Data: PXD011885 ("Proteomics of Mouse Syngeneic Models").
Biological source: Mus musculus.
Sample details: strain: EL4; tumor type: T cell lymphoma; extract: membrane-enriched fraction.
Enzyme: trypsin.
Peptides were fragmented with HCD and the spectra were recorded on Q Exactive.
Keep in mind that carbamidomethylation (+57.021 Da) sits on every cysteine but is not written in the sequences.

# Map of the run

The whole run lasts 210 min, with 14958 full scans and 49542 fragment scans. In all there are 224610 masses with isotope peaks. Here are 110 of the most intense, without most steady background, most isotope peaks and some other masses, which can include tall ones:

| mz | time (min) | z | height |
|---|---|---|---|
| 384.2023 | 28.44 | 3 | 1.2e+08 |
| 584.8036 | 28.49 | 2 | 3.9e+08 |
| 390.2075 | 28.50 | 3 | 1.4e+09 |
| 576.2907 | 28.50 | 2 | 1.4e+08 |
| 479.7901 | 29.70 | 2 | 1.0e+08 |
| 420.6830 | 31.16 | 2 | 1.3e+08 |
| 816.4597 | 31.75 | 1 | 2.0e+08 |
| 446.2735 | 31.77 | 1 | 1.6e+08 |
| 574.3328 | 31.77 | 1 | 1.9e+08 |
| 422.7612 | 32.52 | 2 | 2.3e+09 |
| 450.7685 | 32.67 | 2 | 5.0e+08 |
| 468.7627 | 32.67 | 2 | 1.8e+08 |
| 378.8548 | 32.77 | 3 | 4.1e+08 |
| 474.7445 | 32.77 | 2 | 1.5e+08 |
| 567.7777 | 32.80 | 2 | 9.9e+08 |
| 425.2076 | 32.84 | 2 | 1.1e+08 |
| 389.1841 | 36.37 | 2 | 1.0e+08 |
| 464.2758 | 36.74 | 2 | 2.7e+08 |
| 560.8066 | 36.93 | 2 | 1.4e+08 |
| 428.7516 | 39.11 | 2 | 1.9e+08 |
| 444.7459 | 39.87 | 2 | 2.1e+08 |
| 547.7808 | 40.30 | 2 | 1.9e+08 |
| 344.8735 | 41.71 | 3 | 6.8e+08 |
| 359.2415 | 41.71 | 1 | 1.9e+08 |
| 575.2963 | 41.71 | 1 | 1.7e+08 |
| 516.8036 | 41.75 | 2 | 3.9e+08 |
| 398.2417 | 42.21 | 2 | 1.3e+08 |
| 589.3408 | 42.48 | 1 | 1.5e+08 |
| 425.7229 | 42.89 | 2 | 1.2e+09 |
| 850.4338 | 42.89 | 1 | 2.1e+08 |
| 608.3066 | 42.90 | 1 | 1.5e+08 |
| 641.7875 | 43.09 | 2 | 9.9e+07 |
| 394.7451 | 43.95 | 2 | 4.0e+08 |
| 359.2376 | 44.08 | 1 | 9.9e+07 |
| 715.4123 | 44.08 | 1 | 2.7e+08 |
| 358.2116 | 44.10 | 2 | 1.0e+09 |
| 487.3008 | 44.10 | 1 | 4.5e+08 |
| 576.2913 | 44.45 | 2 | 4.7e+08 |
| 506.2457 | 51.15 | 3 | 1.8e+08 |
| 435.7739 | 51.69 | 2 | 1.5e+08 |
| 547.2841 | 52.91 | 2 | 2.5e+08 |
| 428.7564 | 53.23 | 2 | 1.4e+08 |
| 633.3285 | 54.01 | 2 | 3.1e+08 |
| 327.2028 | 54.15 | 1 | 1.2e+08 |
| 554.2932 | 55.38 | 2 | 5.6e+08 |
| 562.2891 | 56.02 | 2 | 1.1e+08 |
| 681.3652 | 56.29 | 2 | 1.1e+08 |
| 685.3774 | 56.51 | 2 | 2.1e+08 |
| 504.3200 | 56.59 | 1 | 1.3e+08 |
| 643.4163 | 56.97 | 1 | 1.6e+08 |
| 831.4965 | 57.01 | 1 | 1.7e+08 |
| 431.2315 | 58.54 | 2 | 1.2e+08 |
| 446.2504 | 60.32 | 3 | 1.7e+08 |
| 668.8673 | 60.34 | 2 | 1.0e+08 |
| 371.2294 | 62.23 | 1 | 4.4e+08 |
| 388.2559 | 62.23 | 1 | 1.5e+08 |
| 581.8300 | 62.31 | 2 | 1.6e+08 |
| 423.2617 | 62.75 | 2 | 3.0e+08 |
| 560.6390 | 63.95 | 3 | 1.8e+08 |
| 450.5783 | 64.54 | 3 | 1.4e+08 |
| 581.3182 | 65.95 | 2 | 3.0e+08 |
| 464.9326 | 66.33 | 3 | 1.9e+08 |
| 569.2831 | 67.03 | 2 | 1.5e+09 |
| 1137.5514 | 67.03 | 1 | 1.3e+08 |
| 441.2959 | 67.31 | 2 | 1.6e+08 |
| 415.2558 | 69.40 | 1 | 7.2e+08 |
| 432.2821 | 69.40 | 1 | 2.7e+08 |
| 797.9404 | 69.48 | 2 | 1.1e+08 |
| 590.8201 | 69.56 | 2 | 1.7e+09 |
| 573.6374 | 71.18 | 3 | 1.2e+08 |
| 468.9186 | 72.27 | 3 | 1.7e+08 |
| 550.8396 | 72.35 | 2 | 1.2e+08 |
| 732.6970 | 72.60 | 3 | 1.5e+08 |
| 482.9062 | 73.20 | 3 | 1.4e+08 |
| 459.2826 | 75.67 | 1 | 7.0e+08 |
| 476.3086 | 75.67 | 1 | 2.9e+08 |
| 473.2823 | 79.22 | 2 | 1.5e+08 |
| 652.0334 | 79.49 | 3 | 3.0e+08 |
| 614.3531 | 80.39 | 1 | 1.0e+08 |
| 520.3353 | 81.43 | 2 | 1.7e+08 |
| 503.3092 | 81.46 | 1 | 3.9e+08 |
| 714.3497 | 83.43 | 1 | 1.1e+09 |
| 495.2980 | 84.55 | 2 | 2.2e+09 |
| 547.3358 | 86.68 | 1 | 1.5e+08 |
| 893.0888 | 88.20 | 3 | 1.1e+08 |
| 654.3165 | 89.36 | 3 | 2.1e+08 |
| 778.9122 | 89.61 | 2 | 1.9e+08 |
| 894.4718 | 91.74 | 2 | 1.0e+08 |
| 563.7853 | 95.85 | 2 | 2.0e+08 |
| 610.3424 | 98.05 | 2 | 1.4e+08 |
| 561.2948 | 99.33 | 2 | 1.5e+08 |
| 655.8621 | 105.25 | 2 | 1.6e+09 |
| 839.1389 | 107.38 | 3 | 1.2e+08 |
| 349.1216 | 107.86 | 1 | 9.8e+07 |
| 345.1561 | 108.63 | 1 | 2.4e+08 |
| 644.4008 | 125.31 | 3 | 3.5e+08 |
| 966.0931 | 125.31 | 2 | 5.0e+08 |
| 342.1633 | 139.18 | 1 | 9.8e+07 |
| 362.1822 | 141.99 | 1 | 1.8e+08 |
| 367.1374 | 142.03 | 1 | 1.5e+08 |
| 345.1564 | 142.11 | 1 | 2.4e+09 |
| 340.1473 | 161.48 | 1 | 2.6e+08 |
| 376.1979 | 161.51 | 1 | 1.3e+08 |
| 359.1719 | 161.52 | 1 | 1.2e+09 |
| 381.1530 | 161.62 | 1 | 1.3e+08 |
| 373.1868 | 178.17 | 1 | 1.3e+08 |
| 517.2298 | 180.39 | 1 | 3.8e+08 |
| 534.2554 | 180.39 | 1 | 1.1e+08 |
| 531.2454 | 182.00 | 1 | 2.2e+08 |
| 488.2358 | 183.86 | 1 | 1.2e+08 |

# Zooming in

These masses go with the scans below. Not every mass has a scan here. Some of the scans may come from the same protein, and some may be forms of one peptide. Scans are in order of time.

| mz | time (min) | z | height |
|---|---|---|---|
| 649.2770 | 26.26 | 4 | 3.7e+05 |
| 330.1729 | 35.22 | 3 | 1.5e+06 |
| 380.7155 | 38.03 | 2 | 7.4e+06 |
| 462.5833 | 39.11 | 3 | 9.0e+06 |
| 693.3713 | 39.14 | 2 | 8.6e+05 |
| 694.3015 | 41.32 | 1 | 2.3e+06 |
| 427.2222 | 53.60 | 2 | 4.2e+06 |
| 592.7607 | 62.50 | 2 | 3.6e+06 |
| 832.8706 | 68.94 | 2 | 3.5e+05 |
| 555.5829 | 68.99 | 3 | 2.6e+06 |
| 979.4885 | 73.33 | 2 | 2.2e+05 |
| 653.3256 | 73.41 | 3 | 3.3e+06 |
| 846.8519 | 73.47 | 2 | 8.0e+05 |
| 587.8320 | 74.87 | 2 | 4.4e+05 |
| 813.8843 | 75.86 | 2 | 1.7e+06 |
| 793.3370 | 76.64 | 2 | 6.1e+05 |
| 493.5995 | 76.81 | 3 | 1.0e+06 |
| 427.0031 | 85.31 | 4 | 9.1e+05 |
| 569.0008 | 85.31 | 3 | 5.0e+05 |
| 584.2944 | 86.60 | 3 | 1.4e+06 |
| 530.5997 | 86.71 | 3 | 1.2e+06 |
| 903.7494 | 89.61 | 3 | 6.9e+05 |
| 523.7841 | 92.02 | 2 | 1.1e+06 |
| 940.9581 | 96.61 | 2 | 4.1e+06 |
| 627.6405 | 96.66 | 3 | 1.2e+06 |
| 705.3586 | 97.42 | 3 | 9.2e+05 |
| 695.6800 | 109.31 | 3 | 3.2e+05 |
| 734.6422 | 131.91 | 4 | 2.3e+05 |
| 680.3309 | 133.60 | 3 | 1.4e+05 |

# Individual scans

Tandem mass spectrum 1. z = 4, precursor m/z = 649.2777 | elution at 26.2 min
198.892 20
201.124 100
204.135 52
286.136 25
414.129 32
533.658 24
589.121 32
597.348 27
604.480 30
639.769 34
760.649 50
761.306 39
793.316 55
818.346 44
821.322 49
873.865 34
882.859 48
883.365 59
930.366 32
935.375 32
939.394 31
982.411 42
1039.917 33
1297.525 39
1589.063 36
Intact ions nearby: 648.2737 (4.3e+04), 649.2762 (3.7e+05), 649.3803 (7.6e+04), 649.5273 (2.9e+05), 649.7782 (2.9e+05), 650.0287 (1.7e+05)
Candidate sequences:
- SLNGGSDAQESNHPQHNGDSNEDGK - 0.90
Identified fragments:
201.124: b2
883.365: y16 2+ isotope
204.135: y2
760.649: y22 3+
821.322: y8
882.859: y16 2+
818.346: y15 2+
982.411: y18 2+
1297.525: b13
873.865: y16-H2O 2+
1039.917: y19 2+
935.375: y9

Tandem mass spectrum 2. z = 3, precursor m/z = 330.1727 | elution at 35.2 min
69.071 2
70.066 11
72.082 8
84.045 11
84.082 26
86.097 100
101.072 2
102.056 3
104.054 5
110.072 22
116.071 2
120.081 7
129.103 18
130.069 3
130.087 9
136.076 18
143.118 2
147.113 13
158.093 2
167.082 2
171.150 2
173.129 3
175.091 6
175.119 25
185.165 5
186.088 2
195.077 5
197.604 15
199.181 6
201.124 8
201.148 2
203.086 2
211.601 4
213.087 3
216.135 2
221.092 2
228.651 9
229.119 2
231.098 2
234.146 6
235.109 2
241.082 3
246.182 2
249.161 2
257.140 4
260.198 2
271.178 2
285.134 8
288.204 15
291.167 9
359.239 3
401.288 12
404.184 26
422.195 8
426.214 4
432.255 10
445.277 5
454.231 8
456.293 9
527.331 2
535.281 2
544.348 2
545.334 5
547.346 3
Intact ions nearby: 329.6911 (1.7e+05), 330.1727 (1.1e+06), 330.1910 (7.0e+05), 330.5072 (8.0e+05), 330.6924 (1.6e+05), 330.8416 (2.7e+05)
Candidate sequences:
- HFHLYGSK - 0.99
Identified fragments:
86.097: Imm-L/I
404.184: b3-H2O
84.082: Imm-K-NH3
110.072: Imm-H
136.076: Imm-Y
129.103: y1-H2O
147.113: y1
291.167: y3
130.087: y1-NH3
285.134: b2
422.195: b3
454.231: y4
120.081: Imm-F
234.146: y2
211.601: b3 2+
257.140: a2
221.092: int YG
535.281: b4
216.135: y2-H2O

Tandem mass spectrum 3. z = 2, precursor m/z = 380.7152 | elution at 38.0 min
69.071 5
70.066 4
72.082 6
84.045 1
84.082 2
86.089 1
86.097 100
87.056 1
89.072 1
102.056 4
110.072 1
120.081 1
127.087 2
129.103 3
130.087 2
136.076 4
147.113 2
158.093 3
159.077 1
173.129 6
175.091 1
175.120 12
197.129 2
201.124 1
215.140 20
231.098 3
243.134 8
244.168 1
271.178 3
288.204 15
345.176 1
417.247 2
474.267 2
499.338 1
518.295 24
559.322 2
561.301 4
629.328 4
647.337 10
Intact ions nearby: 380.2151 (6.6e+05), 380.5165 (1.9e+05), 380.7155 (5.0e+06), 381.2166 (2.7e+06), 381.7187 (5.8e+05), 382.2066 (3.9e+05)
Candidate sequences:
- LEAGDKK - 0.55
Identified fragments:
86.097: Imm-L/I
518.295: y5
215.140: a2
647.337: y6
243.134: b2
102.056: Imm-E
629.328: y6-H2O
129.103: y1-H2O
84.082: Imm-K-NH3
147.113: y1
130.087: y1-NH3
84.045: Imm-E-H2O

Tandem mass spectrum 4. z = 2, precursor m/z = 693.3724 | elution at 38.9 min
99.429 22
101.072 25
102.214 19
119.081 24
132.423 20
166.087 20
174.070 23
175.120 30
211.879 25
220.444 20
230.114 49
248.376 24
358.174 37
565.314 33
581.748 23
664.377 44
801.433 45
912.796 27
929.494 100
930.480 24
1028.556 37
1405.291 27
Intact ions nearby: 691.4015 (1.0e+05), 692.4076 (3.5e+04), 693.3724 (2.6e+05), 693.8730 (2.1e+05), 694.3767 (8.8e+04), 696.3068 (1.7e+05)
Candidate sequences:
- TQQVQHVYQVR - 0.99
Identified fragments:
929.494: y7
230.114: b2
801.433: y6
664.377: y5
1028.556: y8
358.174: b3
565.314: y4
175.120: y1
101.072: Imm-Q

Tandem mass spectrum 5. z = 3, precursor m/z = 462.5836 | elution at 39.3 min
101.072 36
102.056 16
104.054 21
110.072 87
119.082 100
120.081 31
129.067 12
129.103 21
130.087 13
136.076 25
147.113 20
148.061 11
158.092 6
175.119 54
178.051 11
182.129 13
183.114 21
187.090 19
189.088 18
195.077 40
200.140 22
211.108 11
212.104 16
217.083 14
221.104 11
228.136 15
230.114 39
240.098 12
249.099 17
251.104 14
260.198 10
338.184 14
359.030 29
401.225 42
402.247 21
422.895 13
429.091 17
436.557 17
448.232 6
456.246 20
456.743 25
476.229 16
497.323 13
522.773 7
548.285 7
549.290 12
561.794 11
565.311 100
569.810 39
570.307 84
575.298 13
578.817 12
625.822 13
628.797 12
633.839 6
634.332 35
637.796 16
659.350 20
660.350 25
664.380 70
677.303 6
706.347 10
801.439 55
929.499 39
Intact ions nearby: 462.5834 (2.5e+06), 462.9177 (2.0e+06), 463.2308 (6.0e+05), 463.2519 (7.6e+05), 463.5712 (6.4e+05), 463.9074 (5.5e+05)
The same neutral mass as scan 4, in a different charge state and at about the same time. Recurring here: scan 4's b2, y1, y4, y5, y6 and y7.
Candidate sequences:
- TQQVQHVYQVR - 0.99
Identified fragments:
565.311: y4
110.072: Imm-H
570.307: y9-NH3 2+
664.380: y5
801.439: y6
175.119: y1
401.225: y6 2+
230.114: b2
929.499: y7
101.072: Imm-Q
634.332: y10-NH3 2+
136.076: Imm-Y
456.743: y7-NH3 2+
200.140: int QV-CO
402.247: y3
212.104: b2-H2O
228.136: int QV
578.817: y9 2+
548.285: y4-NH3
158.092: y1-NH3

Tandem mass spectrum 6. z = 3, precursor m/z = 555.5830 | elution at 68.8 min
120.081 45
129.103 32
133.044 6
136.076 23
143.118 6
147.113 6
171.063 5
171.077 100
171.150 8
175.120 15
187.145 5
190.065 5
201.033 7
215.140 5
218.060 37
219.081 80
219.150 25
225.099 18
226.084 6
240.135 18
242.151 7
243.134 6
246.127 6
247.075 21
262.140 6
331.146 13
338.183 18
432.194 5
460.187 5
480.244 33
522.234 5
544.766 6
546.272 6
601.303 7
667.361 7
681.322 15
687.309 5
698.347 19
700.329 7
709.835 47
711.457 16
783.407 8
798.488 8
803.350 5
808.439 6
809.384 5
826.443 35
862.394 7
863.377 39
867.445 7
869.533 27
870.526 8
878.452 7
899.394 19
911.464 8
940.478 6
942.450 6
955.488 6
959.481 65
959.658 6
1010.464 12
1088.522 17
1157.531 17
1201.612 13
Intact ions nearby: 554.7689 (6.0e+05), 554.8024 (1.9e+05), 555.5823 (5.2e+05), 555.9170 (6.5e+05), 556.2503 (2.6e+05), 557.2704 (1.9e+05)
Candidate sequences:
- DMGCLEPLRESDKD - 0.90
Identified fragments:
219.081: a2
959.481: y8
709.835: y12 2+
480.244: y8 2+
247.075: b2
698.347: int PLRESD
1088.522: y9
681.322: y11 2+
331.146: int GCL
1201.612: y10
601.303: y10 2+
544.766: y9 2+
942.450: y8-NH3
133.044: Imm-C(cam)
262.140: y2
460.187: int GCLE

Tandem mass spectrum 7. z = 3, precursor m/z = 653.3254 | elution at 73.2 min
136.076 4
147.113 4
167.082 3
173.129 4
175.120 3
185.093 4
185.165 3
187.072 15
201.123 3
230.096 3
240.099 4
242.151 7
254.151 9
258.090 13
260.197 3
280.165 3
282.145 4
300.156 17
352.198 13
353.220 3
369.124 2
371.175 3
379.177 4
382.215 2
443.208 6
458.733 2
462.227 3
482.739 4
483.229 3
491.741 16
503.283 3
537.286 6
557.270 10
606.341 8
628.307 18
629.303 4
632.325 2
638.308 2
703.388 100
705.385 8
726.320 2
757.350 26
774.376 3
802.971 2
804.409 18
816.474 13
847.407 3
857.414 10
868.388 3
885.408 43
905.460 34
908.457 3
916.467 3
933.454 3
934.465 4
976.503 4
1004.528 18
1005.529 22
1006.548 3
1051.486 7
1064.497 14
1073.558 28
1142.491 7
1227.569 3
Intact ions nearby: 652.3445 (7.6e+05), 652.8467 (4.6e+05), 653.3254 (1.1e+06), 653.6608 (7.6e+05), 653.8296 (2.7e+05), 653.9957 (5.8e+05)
Candidate sequences:
- RPSSEAEQPCLPGVQFR - 0.99
Identified fragments:
703.388: y6
885.408: b8
1073.558: y9
757.350: b7
628.307: b6
491.741: b9 2+
258.090: int PC
816.474: y7
352.198: y6 2+
857.414: a8
557.270: b5
254.151: int PGV
606.341: y5
1142.491: b10
443.208: b8 2+
537.286: y9 2+
976.503: y8
379.177: b7 2+
185.093: int PS
868.388: b8-NH3
230.096: int PC-CO
371.175: int PCL
483.229: b9-NH3 2+
167.082: int PS-H2O
175.120: y1

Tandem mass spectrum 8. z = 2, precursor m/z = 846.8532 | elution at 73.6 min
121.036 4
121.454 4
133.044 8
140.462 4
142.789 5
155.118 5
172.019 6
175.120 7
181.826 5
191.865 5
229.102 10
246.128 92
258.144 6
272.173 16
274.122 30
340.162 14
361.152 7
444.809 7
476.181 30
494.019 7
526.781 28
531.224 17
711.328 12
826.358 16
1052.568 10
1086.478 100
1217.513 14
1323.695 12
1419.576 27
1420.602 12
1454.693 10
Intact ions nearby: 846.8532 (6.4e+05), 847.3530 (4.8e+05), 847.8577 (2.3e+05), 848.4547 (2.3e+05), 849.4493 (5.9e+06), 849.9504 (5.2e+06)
Candidate sequences:
- CLSDMPYDSANYEK - 0.90
Identified fragments:
1086.478: y9
246.128: a2
274.122: b2
476.181: b4
1419.576: y12
826.358: y7
1217.513: y10
711.328: y6
229.102: int MP
133.044: a1
361.152: b3
258.144: y2-H2O

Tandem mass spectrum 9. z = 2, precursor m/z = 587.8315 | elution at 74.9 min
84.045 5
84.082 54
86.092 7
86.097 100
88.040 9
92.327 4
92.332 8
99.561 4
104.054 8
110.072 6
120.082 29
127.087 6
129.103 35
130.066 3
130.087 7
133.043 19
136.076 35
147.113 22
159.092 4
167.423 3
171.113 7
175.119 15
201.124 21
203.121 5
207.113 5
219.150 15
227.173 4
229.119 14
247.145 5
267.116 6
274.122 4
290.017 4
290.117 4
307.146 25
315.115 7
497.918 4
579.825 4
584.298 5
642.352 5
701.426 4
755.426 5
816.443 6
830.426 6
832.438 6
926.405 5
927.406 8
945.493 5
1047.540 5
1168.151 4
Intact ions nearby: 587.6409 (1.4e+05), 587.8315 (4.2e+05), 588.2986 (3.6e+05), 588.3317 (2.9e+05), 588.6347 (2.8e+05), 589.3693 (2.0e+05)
Candidate sequences:
- KGDIIDIICK - 0.90
Identified fragments:
86.097: Imm-L/I
84.082: Imm-K-NH3
129.103: y1-H2O
307.146: y2
147.113: y1
133.043: Imm-C(cam)
88.040: Imm-D
130.087: y1-NH3
755.426: b7
642.352: b6
290.117: y2-NH3

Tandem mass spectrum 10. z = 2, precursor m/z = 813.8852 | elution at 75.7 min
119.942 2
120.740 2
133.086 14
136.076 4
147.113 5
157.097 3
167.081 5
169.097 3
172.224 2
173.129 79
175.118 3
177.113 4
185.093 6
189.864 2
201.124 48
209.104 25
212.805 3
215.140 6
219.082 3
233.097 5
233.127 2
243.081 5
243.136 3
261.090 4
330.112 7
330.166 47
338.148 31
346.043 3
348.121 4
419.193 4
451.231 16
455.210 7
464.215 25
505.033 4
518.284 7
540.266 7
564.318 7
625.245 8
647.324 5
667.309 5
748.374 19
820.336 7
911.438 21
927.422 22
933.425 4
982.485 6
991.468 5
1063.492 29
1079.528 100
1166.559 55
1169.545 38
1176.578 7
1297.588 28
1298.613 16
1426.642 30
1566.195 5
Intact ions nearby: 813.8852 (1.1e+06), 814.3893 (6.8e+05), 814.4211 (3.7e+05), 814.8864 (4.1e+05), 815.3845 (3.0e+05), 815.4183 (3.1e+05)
Candidate sequences:
- TVEMSPAYTEEELK - 0.99
Identified fragments:
1079.528: y9
173.129: a2
1166.559: y10
201.124: b2
330.166: b3
1426.642: y12
911.438: y7
748.374: y6
518.284: y4
540.266: y9 2+
330.112: int EMS-H2O
185.093: int SP
215.140: int EL-CO
167.081: int SP-H2O
647.324: y5
243.081: int EM-H2O
233.097: int EM-CO
147.113: y1
348.121: int EMS
136.076: Imm-Y
419.193: int SPAY
261.090: int EM
243.136: int EL
157.097: int SP-CO
169.097: int PA
219.082: int MS

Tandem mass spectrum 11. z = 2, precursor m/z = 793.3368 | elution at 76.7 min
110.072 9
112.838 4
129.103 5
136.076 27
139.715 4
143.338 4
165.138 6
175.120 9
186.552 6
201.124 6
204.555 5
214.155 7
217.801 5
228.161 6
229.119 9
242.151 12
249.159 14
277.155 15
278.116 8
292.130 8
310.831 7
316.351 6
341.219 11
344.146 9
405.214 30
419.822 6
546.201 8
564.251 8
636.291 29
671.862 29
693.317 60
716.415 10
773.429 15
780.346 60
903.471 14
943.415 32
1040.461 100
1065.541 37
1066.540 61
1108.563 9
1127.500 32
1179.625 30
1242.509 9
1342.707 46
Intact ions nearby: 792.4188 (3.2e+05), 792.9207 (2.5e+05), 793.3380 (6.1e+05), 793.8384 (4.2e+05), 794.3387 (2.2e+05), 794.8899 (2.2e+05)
Candidate sequences:
- LDDDSPYSGPFCGR - 0.99
Identified fragments:
1040.461: y9
780.346: y7
693.317: y6
943.415: y8
1127.500: y10
636.291: y5
136.076: Imm-Y
175.120: y1
1242.509: y11
229.119: b2
344.146: b3
546.201: b5
564.251: y10 2+
201.124: a2

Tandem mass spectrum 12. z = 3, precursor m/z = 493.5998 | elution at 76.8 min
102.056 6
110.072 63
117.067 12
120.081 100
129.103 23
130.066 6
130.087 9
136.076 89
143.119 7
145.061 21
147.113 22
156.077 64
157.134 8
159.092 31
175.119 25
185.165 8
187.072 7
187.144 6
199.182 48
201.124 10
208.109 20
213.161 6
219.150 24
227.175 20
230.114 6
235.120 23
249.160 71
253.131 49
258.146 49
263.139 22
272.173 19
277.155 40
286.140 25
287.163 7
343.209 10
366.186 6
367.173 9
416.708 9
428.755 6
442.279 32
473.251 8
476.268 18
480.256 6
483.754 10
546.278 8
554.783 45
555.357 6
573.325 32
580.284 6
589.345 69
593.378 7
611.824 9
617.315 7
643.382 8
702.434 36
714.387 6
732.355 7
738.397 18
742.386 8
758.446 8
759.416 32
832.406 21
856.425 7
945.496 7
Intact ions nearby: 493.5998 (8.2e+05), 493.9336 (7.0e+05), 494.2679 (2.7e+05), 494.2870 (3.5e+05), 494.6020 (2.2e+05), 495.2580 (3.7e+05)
Candidate sequences:
- SGLIYLTNHINPH - 0.99
Identified fragments:
136.076: Imm-Y
156.077: y1
110.072: Imm-H
253.131: y2
258.146: b3
554.783: y9 2+
235.120: y2-H2O
145.061: b2
832.406: y7
117.067: a2
367.173: y3
416.708: y7 2+
473.251: y8 2+
945.496: y8
617.315: y5
480.256: y4
366.186: y6 2+

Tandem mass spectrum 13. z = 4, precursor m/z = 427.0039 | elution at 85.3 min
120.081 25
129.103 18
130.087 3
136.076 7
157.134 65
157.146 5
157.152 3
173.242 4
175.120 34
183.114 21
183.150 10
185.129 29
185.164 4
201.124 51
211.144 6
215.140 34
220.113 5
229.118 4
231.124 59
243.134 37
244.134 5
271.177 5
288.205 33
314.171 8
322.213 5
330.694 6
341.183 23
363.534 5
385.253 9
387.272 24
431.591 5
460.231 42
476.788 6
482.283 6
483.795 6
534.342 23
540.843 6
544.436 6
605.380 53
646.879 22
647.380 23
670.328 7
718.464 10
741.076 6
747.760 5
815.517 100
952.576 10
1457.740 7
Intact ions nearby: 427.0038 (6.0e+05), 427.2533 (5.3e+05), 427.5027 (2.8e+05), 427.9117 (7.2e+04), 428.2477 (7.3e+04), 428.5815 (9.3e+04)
Candidate sequences:
- ALEVPDKHPLAFVIR - 0.99
Identified fragments:
815.517: y7
157.134: a2
605.380: y5
201.124: int EV-CO
243.134: int LE
175.120: y1
215.140: int LE-CO
288.205: y2
185.129: b2
120.081: Imm-F
387.272: y3
534.342: y4
341.183: int PDK
647.380: y11 2+ isotope
646.879: y11 2+
952.576: y8
183.150: int PL-CO
718.464: y6
314.171: b3
476.788: y8 2+
540.843: y9 2+
211.144: int PL
431.591: y11 3+
271.177: y2-NH3
229.118: int EV

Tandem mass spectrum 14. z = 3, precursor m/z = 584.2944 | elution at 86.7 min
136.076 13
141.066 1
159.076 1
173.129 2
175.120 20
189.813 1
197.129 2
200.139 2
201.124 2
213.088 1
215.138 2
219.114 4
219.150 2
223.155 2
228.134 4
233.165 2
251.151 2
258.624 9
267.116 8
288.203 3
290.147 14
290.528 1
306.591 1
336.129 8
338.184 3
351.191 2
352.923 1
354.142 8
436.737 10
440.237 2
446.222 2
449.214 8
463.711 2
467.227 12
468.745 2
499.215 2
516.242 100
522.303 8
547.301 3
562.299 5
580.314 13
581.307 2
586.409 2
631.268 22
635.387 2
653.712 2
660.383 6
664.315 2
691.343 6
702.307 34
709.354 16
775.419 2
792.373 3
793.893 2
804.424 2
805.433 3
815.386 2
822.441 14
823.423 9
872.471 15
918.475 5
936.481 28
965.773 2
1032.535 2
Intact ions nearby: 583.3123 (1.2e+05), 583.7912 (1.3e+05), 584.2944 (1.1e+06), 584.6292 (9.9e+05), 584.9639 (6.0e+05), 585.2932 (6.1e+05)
Candidate sequences:
- ESHLIELNIADPEDR - 0.99
Identified fragments:
516.242: y4
702.307: y6
936.481: b8
631.268: y5
175.120: y1
709.354: b6
290.147: y2
822.441: b7
580.314: b5
467.227: b4
258.624: y4 2+
354.142: b3
449.214: b4-H2O
336.129: b3-H2O
691.343: b6-H2O
562.299: b5-H2O
918.475: b8-H2O
228.134: int LN
338.184: int SHL
468.745: b8 2+
804.424: b7-H2O
499.215: y4-NH3
815.386: y7
251.151: int HL
1032.535: b9-NH3
223.155: int HL-CO
200.139: int LN-CO
213.088: int DP

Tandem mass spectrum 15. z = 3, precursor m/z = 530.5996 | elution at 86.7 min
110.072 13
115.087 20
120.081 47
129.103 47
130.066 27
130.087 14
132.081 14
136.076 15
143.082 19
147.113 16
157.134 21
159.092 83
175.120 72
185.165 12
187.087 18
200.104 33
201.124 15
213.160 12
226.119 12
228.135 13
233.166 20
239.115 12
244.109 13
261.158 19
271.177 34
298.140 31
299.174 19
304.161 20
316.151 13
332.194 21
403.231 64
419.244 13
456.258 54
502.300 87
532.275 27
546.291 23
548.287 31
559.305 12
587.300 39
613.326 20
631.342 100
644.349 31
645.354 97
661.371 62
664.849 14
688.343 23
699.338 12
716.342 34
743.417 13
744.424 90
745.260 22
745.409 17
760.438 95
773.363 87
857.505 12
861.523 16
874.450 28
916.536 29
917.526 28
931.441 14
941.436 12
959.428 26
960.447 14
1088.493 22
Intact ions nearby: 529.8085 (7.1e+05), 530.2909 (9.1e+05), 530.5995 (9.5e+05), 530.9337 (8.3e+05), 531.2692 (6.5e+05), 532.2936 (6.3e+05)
Candidate sequences:
- RGLEMEGWEVVER - 0.99
Identified fragments:
631.342: y5
502.300: y4
773.363: b7
159.092: Imm-W
175.120: y1
403.231: y3
456.258: b4
587.300: b5
716.342: b6
874.450: y7
688.343: a6
1088.493: b9
613.326: y5-H2O
304.161: y2
699.338: b12-H2O 2+
559.305: a5
941.436: b8-H2O

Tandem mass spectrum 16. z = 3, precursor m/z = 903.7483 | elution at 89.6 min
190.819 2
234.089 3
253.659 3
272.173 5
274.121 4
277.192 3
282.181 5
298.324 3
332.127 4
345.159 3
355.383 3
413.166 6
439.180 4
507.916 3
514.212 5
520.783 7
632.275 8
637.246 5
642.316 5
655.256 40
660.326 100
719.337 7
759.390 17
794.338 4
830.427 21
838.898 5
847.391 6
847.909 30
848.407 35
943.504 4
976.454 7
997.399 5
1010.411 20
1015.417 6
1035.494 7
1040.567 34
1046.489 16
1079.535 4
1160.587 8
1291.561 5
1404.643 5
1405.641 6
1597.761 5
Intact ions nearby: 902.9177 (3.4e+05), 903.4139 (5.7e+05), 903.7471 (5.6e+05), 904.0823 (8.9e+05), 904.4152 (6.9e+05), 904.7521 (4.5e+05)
Candidate sequences:
- MEADGGVPNGSPPEDTDPLAVPGEETK - 0.90
Identified fragments:
660.326: y6
655.256: int PPEDTD
848.407: y16 2+ isotope
1040.567: y10
847.909: y16 2+
830.427: y8
759.390: y7
520.783: y10 2+
1015.417: b11
413.166: int PGEE
514.212: int PGEET
642.316: y6-H2O
1597.761: y15
282.181: int PLA
997.399: b11-H2O
838.898: y16-H2O 2+
943.504: y9
332.127: b3
439.180: int PPED

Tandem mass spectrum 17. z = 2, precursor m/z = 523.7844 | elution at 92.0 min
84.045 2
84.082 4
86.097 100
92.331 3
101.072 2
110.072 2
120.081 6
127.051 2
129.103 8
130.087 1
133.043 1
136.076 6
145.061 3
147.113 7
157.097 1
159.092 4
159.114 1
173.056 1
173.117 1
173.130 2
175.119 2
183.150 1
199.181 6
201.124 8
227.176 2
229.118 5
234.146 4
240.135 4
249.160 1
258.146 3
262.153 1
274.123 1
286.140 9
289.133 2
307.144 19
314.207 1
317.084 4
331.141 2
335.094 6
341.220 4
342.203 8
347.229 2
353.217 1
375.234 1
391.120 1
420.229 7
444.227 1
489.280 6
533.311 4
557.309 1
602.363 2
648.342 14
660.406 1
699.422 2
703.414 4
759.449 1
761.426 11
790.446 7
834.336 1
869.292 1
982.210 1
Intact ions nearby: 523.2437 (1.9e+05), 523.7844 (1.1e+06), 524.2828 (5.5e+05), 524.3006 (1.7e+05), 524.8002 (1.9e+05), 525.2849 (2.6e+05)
Candidate sequences:
- GDIIDIICK - 0.99
Identified fragments:
86.097: Imm-L/I
307.144: y2
648.342: y5
761.426: y6
286.140: b3
201.124: int DI-CO
342.203: int DII
129.103: y1-H2O
420.229: y3
147.113: y1
199.181: int II-CO
229.118: int DI
84.082: Imm-K-NH3
533.311: y4
258.146: a3
145.061: a2
227.176: int II
289.133: y2-H2O
130.087: y1-NH3
173.056: b2
274.123: int IC
133.043: Imm-C(cam)

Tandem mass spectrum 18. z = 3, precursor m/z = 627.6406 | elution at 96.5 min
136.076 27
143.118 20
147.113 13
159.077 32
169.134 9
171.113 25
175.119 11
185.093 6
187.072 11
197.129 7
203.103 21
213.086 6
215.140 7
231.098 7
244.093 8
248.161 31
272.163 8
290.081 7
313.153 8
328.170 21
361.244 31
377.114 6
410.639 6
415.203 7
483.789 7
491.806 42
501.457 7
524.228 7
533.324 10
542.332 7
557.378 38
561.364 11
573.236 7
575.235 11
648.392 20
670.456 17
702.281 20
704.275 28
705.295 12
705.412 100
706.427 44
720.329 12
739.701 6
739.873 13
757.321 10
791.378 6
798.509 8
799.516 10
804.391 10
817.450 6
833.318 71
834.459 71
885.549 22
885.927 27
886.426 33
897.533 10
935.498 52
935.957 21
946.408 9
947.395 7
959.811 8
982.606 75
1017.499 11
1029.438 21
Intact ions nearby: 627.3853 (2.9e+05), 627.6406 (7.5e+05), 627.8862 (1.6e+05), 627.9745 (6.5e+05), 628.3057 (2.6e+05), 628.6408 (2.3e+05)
Candidate sequences:
- MPVSCEELTEGSSLLTK - 0.99
Identified fragments:
705.412: y7
834.459: y8
833.318: b7
935.498: y9
361.244: y3
248.161: y2
704.275: b6
1029.438: b9-H2O
328.170: b3
702.281: int PVSCEE
648.392: y6
147.113: y1
575.235: b5
561.364: y5
946.408: b8
415.203: b4
573.236: int PVSCE
377.114: int SCE

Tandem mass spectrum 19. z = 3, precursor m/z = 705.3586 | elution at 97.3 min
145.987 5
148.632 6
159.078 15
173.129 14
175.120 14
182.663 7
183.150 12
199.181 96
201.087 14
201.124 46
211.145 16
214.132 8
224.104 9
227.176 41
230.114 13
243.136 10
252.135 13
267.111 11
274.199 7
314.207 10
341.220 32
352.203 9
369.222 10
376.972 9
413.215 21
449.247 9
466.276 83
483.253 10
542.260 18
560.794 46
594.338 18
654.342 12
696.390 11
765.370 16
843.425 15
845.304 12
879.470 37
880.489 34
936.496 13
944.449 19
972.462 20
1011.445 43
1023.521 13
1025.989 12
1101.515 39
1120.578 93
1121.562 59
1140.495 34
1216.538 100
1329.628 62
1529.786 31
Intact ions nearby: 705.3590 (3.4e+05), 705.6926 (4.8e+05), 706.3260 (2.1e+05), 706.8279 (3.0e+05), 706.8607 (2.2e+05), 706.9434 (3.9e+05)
Candidate sequences:
- LLSAAESLLDEETTVEHEK - 0.99
Identified fragments:
1216.538: y10
199.181: a2
1329.628: y11
227.176: b2
1101.515: y9
413.215: y3
972.462: y8
944.449: y17 2+
542.260: y4
765.370: y13 2+
843.425: y7
230.114: int SAA
654.342: b7-H2O
314.207: b3

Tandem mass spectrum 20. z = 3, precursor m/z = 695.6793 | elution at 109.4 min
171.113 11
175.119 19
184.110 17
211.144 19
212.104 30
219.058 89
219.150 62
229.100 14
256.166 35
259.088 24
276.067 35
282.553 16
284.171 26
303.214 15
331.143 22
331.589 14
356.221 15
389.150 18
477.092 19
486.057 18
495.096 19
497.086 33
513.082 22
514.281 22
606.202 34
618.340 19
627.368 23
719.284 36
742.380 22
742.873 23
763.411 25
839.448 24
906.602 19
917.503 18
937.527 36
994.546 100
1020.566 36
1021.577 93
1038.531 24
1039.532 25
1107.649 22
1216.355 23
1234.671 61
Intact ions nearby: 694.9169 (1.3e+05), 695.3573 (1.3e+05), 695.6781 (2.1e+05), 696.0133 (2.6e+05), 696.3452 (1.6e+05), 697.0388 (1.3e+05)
Candidate sequences:
- CDICGIVCIGPNVLMVHK - 0.99
Identified fragments:
994.546: y9
937.527: y8
719.284: b6
276.067: b2
606.202: b5
284.171: y2
627.368: y5
514.281: y4
331.143: int ICG
1107.649: y10
389.150: b3

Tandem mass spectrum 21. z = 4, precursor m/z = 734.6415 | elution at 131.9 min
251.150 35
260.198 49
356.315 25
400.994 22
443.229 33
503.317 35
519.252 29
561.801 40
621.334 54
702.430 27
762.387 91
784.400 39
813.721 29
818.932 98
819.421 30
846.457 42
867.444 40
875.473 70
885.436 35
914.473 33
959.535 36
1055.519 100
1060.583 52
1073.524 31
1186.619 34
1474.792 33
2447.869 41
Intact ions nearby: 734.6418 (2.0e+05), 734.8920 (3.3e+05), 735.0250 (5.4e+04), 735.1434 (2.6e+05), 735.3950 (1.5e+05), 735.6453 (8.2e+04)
Candidate sequences:
- IHLQEYTSTLLLNGYETLDDLKDIK - 0.99
Identified fragments:
1055.519: b9-H2O
818.932: y14 2+
762.387: y13 2+
875.473: y15 2+
621.334: b5
1060.583: y9
260.198: y2
846.457: y7
867.444: b7-H2O
784.400: b6
959.535: y8
885.436: b7
251.150: b2
503.317: y4
1186.619: b10
443.229: b7 2+
1073.524: b9

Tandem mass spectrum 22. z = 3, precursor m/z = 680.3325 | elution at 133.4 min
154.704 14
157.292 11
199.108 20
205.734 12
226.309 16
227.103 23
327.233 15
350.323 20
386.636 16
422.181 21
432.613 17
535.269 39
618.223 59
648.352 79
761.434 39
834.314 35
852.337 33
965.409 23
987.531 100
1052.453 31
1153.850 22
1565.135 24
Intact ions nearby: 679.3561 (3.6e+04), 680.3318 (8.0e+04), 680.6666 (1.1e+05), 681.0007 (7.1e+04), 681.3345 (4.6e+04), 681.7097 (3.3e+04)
Candidate sequences:
- M(+15.99)LME(-18.01)DFSLSPEIILSCR - 0.30
- M(+15.99)LMED(-18.01)FSLSPEIILSCR - 0.30
- MLM(+15.99)E(-18.01)DFSLSPEIILSCR - 0.20
Same sequence; the site is what is uncertain.
Identified fragments, taking the likeliest candidate:
987.531: y8
648.352: y5
618.223: b5
535.269: y4
761.434: y6
834.314: b7-H2O
852.337: b7
1052.453: b9
965.409: b8
227.103: int PE
422.181: y3
199.108: int PE-CO

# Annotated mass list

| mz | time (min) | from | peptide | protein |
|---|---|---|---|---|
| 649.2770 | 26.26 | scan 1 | SLNGGSDAQESNHPQHNGDSNEDGK | Psip1 |
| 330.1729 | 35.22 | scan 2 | HFHLYGSK | Itgal |
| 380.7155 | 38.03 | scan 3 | LEAGDKK (uncertain) | - |
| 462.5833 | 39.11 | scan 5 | TQQVQHVYQVR | Itgal |
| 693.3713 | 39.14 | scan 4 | TQQVQHVYQVR | Itgal |
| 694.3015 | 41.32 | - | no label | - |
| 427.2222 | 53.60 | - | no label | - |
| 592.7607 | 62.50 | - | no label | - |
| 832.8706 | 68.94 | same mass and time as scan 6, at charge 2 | DMGCLEPLRESDKD | Itgal |
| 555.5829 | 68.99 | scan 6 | DMGCLEPLRESDKD | Itgal |
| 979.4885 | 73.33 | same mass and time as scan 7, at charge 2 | RPSSEAEQPCLPGVQFR | Itgal |
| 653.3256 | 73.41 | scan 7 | RPSSEAEQPCLPGVQFR | Itgal |
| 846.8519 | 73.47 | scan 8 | CLSDMPYDSANYEK | Ikzf1 |
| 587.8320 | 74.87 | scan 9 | KGDIIDIICK | Samsn1 |
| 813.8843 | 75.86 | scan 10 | TVEMSPAYTEEELK | Nucb1 |
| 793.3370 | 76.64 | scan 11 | LDDDSPYSGPFCGR | Samsn1 |
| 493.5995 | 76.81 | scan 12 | SGLIYLTNHINPH | Ikzf1 |
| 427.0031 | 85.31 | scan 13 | ALEVPDKHPLAFVIR | Rpl7l1 |
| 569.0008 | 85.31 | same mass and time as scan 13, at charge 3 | ALEVPDKHPLAFVIR | Rpl7l1 |
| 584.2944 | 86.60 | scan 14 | ESHLIELNIADPEDR | Samsn1 |
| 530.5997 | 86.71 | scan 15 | RGLEMEGWEVVER | Dnajc11 |
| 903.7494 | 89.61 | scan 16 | MEADGGVPNGSPPEDTDPLAVPGEETK | Itgal |
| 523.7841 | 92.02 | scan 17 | GDIIDIICK | Samsn1 |
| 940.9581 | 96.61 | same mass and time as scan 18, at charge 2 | MPVSCEELTEGSSLLTK | Itgal |
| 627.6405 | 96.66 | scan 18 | MPVSCEELTEGSSLLTK | Itgal |
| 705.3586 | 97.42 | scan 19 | LLSAAESLLDEETTVEHEK | Samsn1 |
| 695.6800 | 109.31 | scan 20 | CDICGIVCIGPNVLMVHK | Ikzf1 |
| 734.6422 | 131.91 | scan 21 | IHLQEYTSTLLLNGYETLDDLKDIK | Samsn1 |
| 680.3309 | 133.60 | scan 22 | M(+15.99)LME(-18.01)DFSLSPEIILSCR (only a guess) | Glg1, if the peptide is right |

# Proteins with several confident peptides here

- Scans 2, 4, 5, 6, 7, 16 and 18: 6 peptides of Integrin alpha-L (Itgal, P24063). These scans cover residues 837-853, 942-952, 1001-1017, 1061-1068 and 1122-1162 of its 1162 residues.
- Scans 8, 12 and 20: 3 peptides of DNA-binding protein Ikaros (Ikzf1, Q03267). These scans cover residues 119-136, 285-298 and 404-416 of its 517 residues.
- Scans 9, 11, 14, 17, 19 and 21: 6 peptides of SAM domain-containing protein SAMSN-1 (Samsn1, P57725). These scans cover residues 154-167, 188-197, 253-292 and 295-313 of its 372 residues.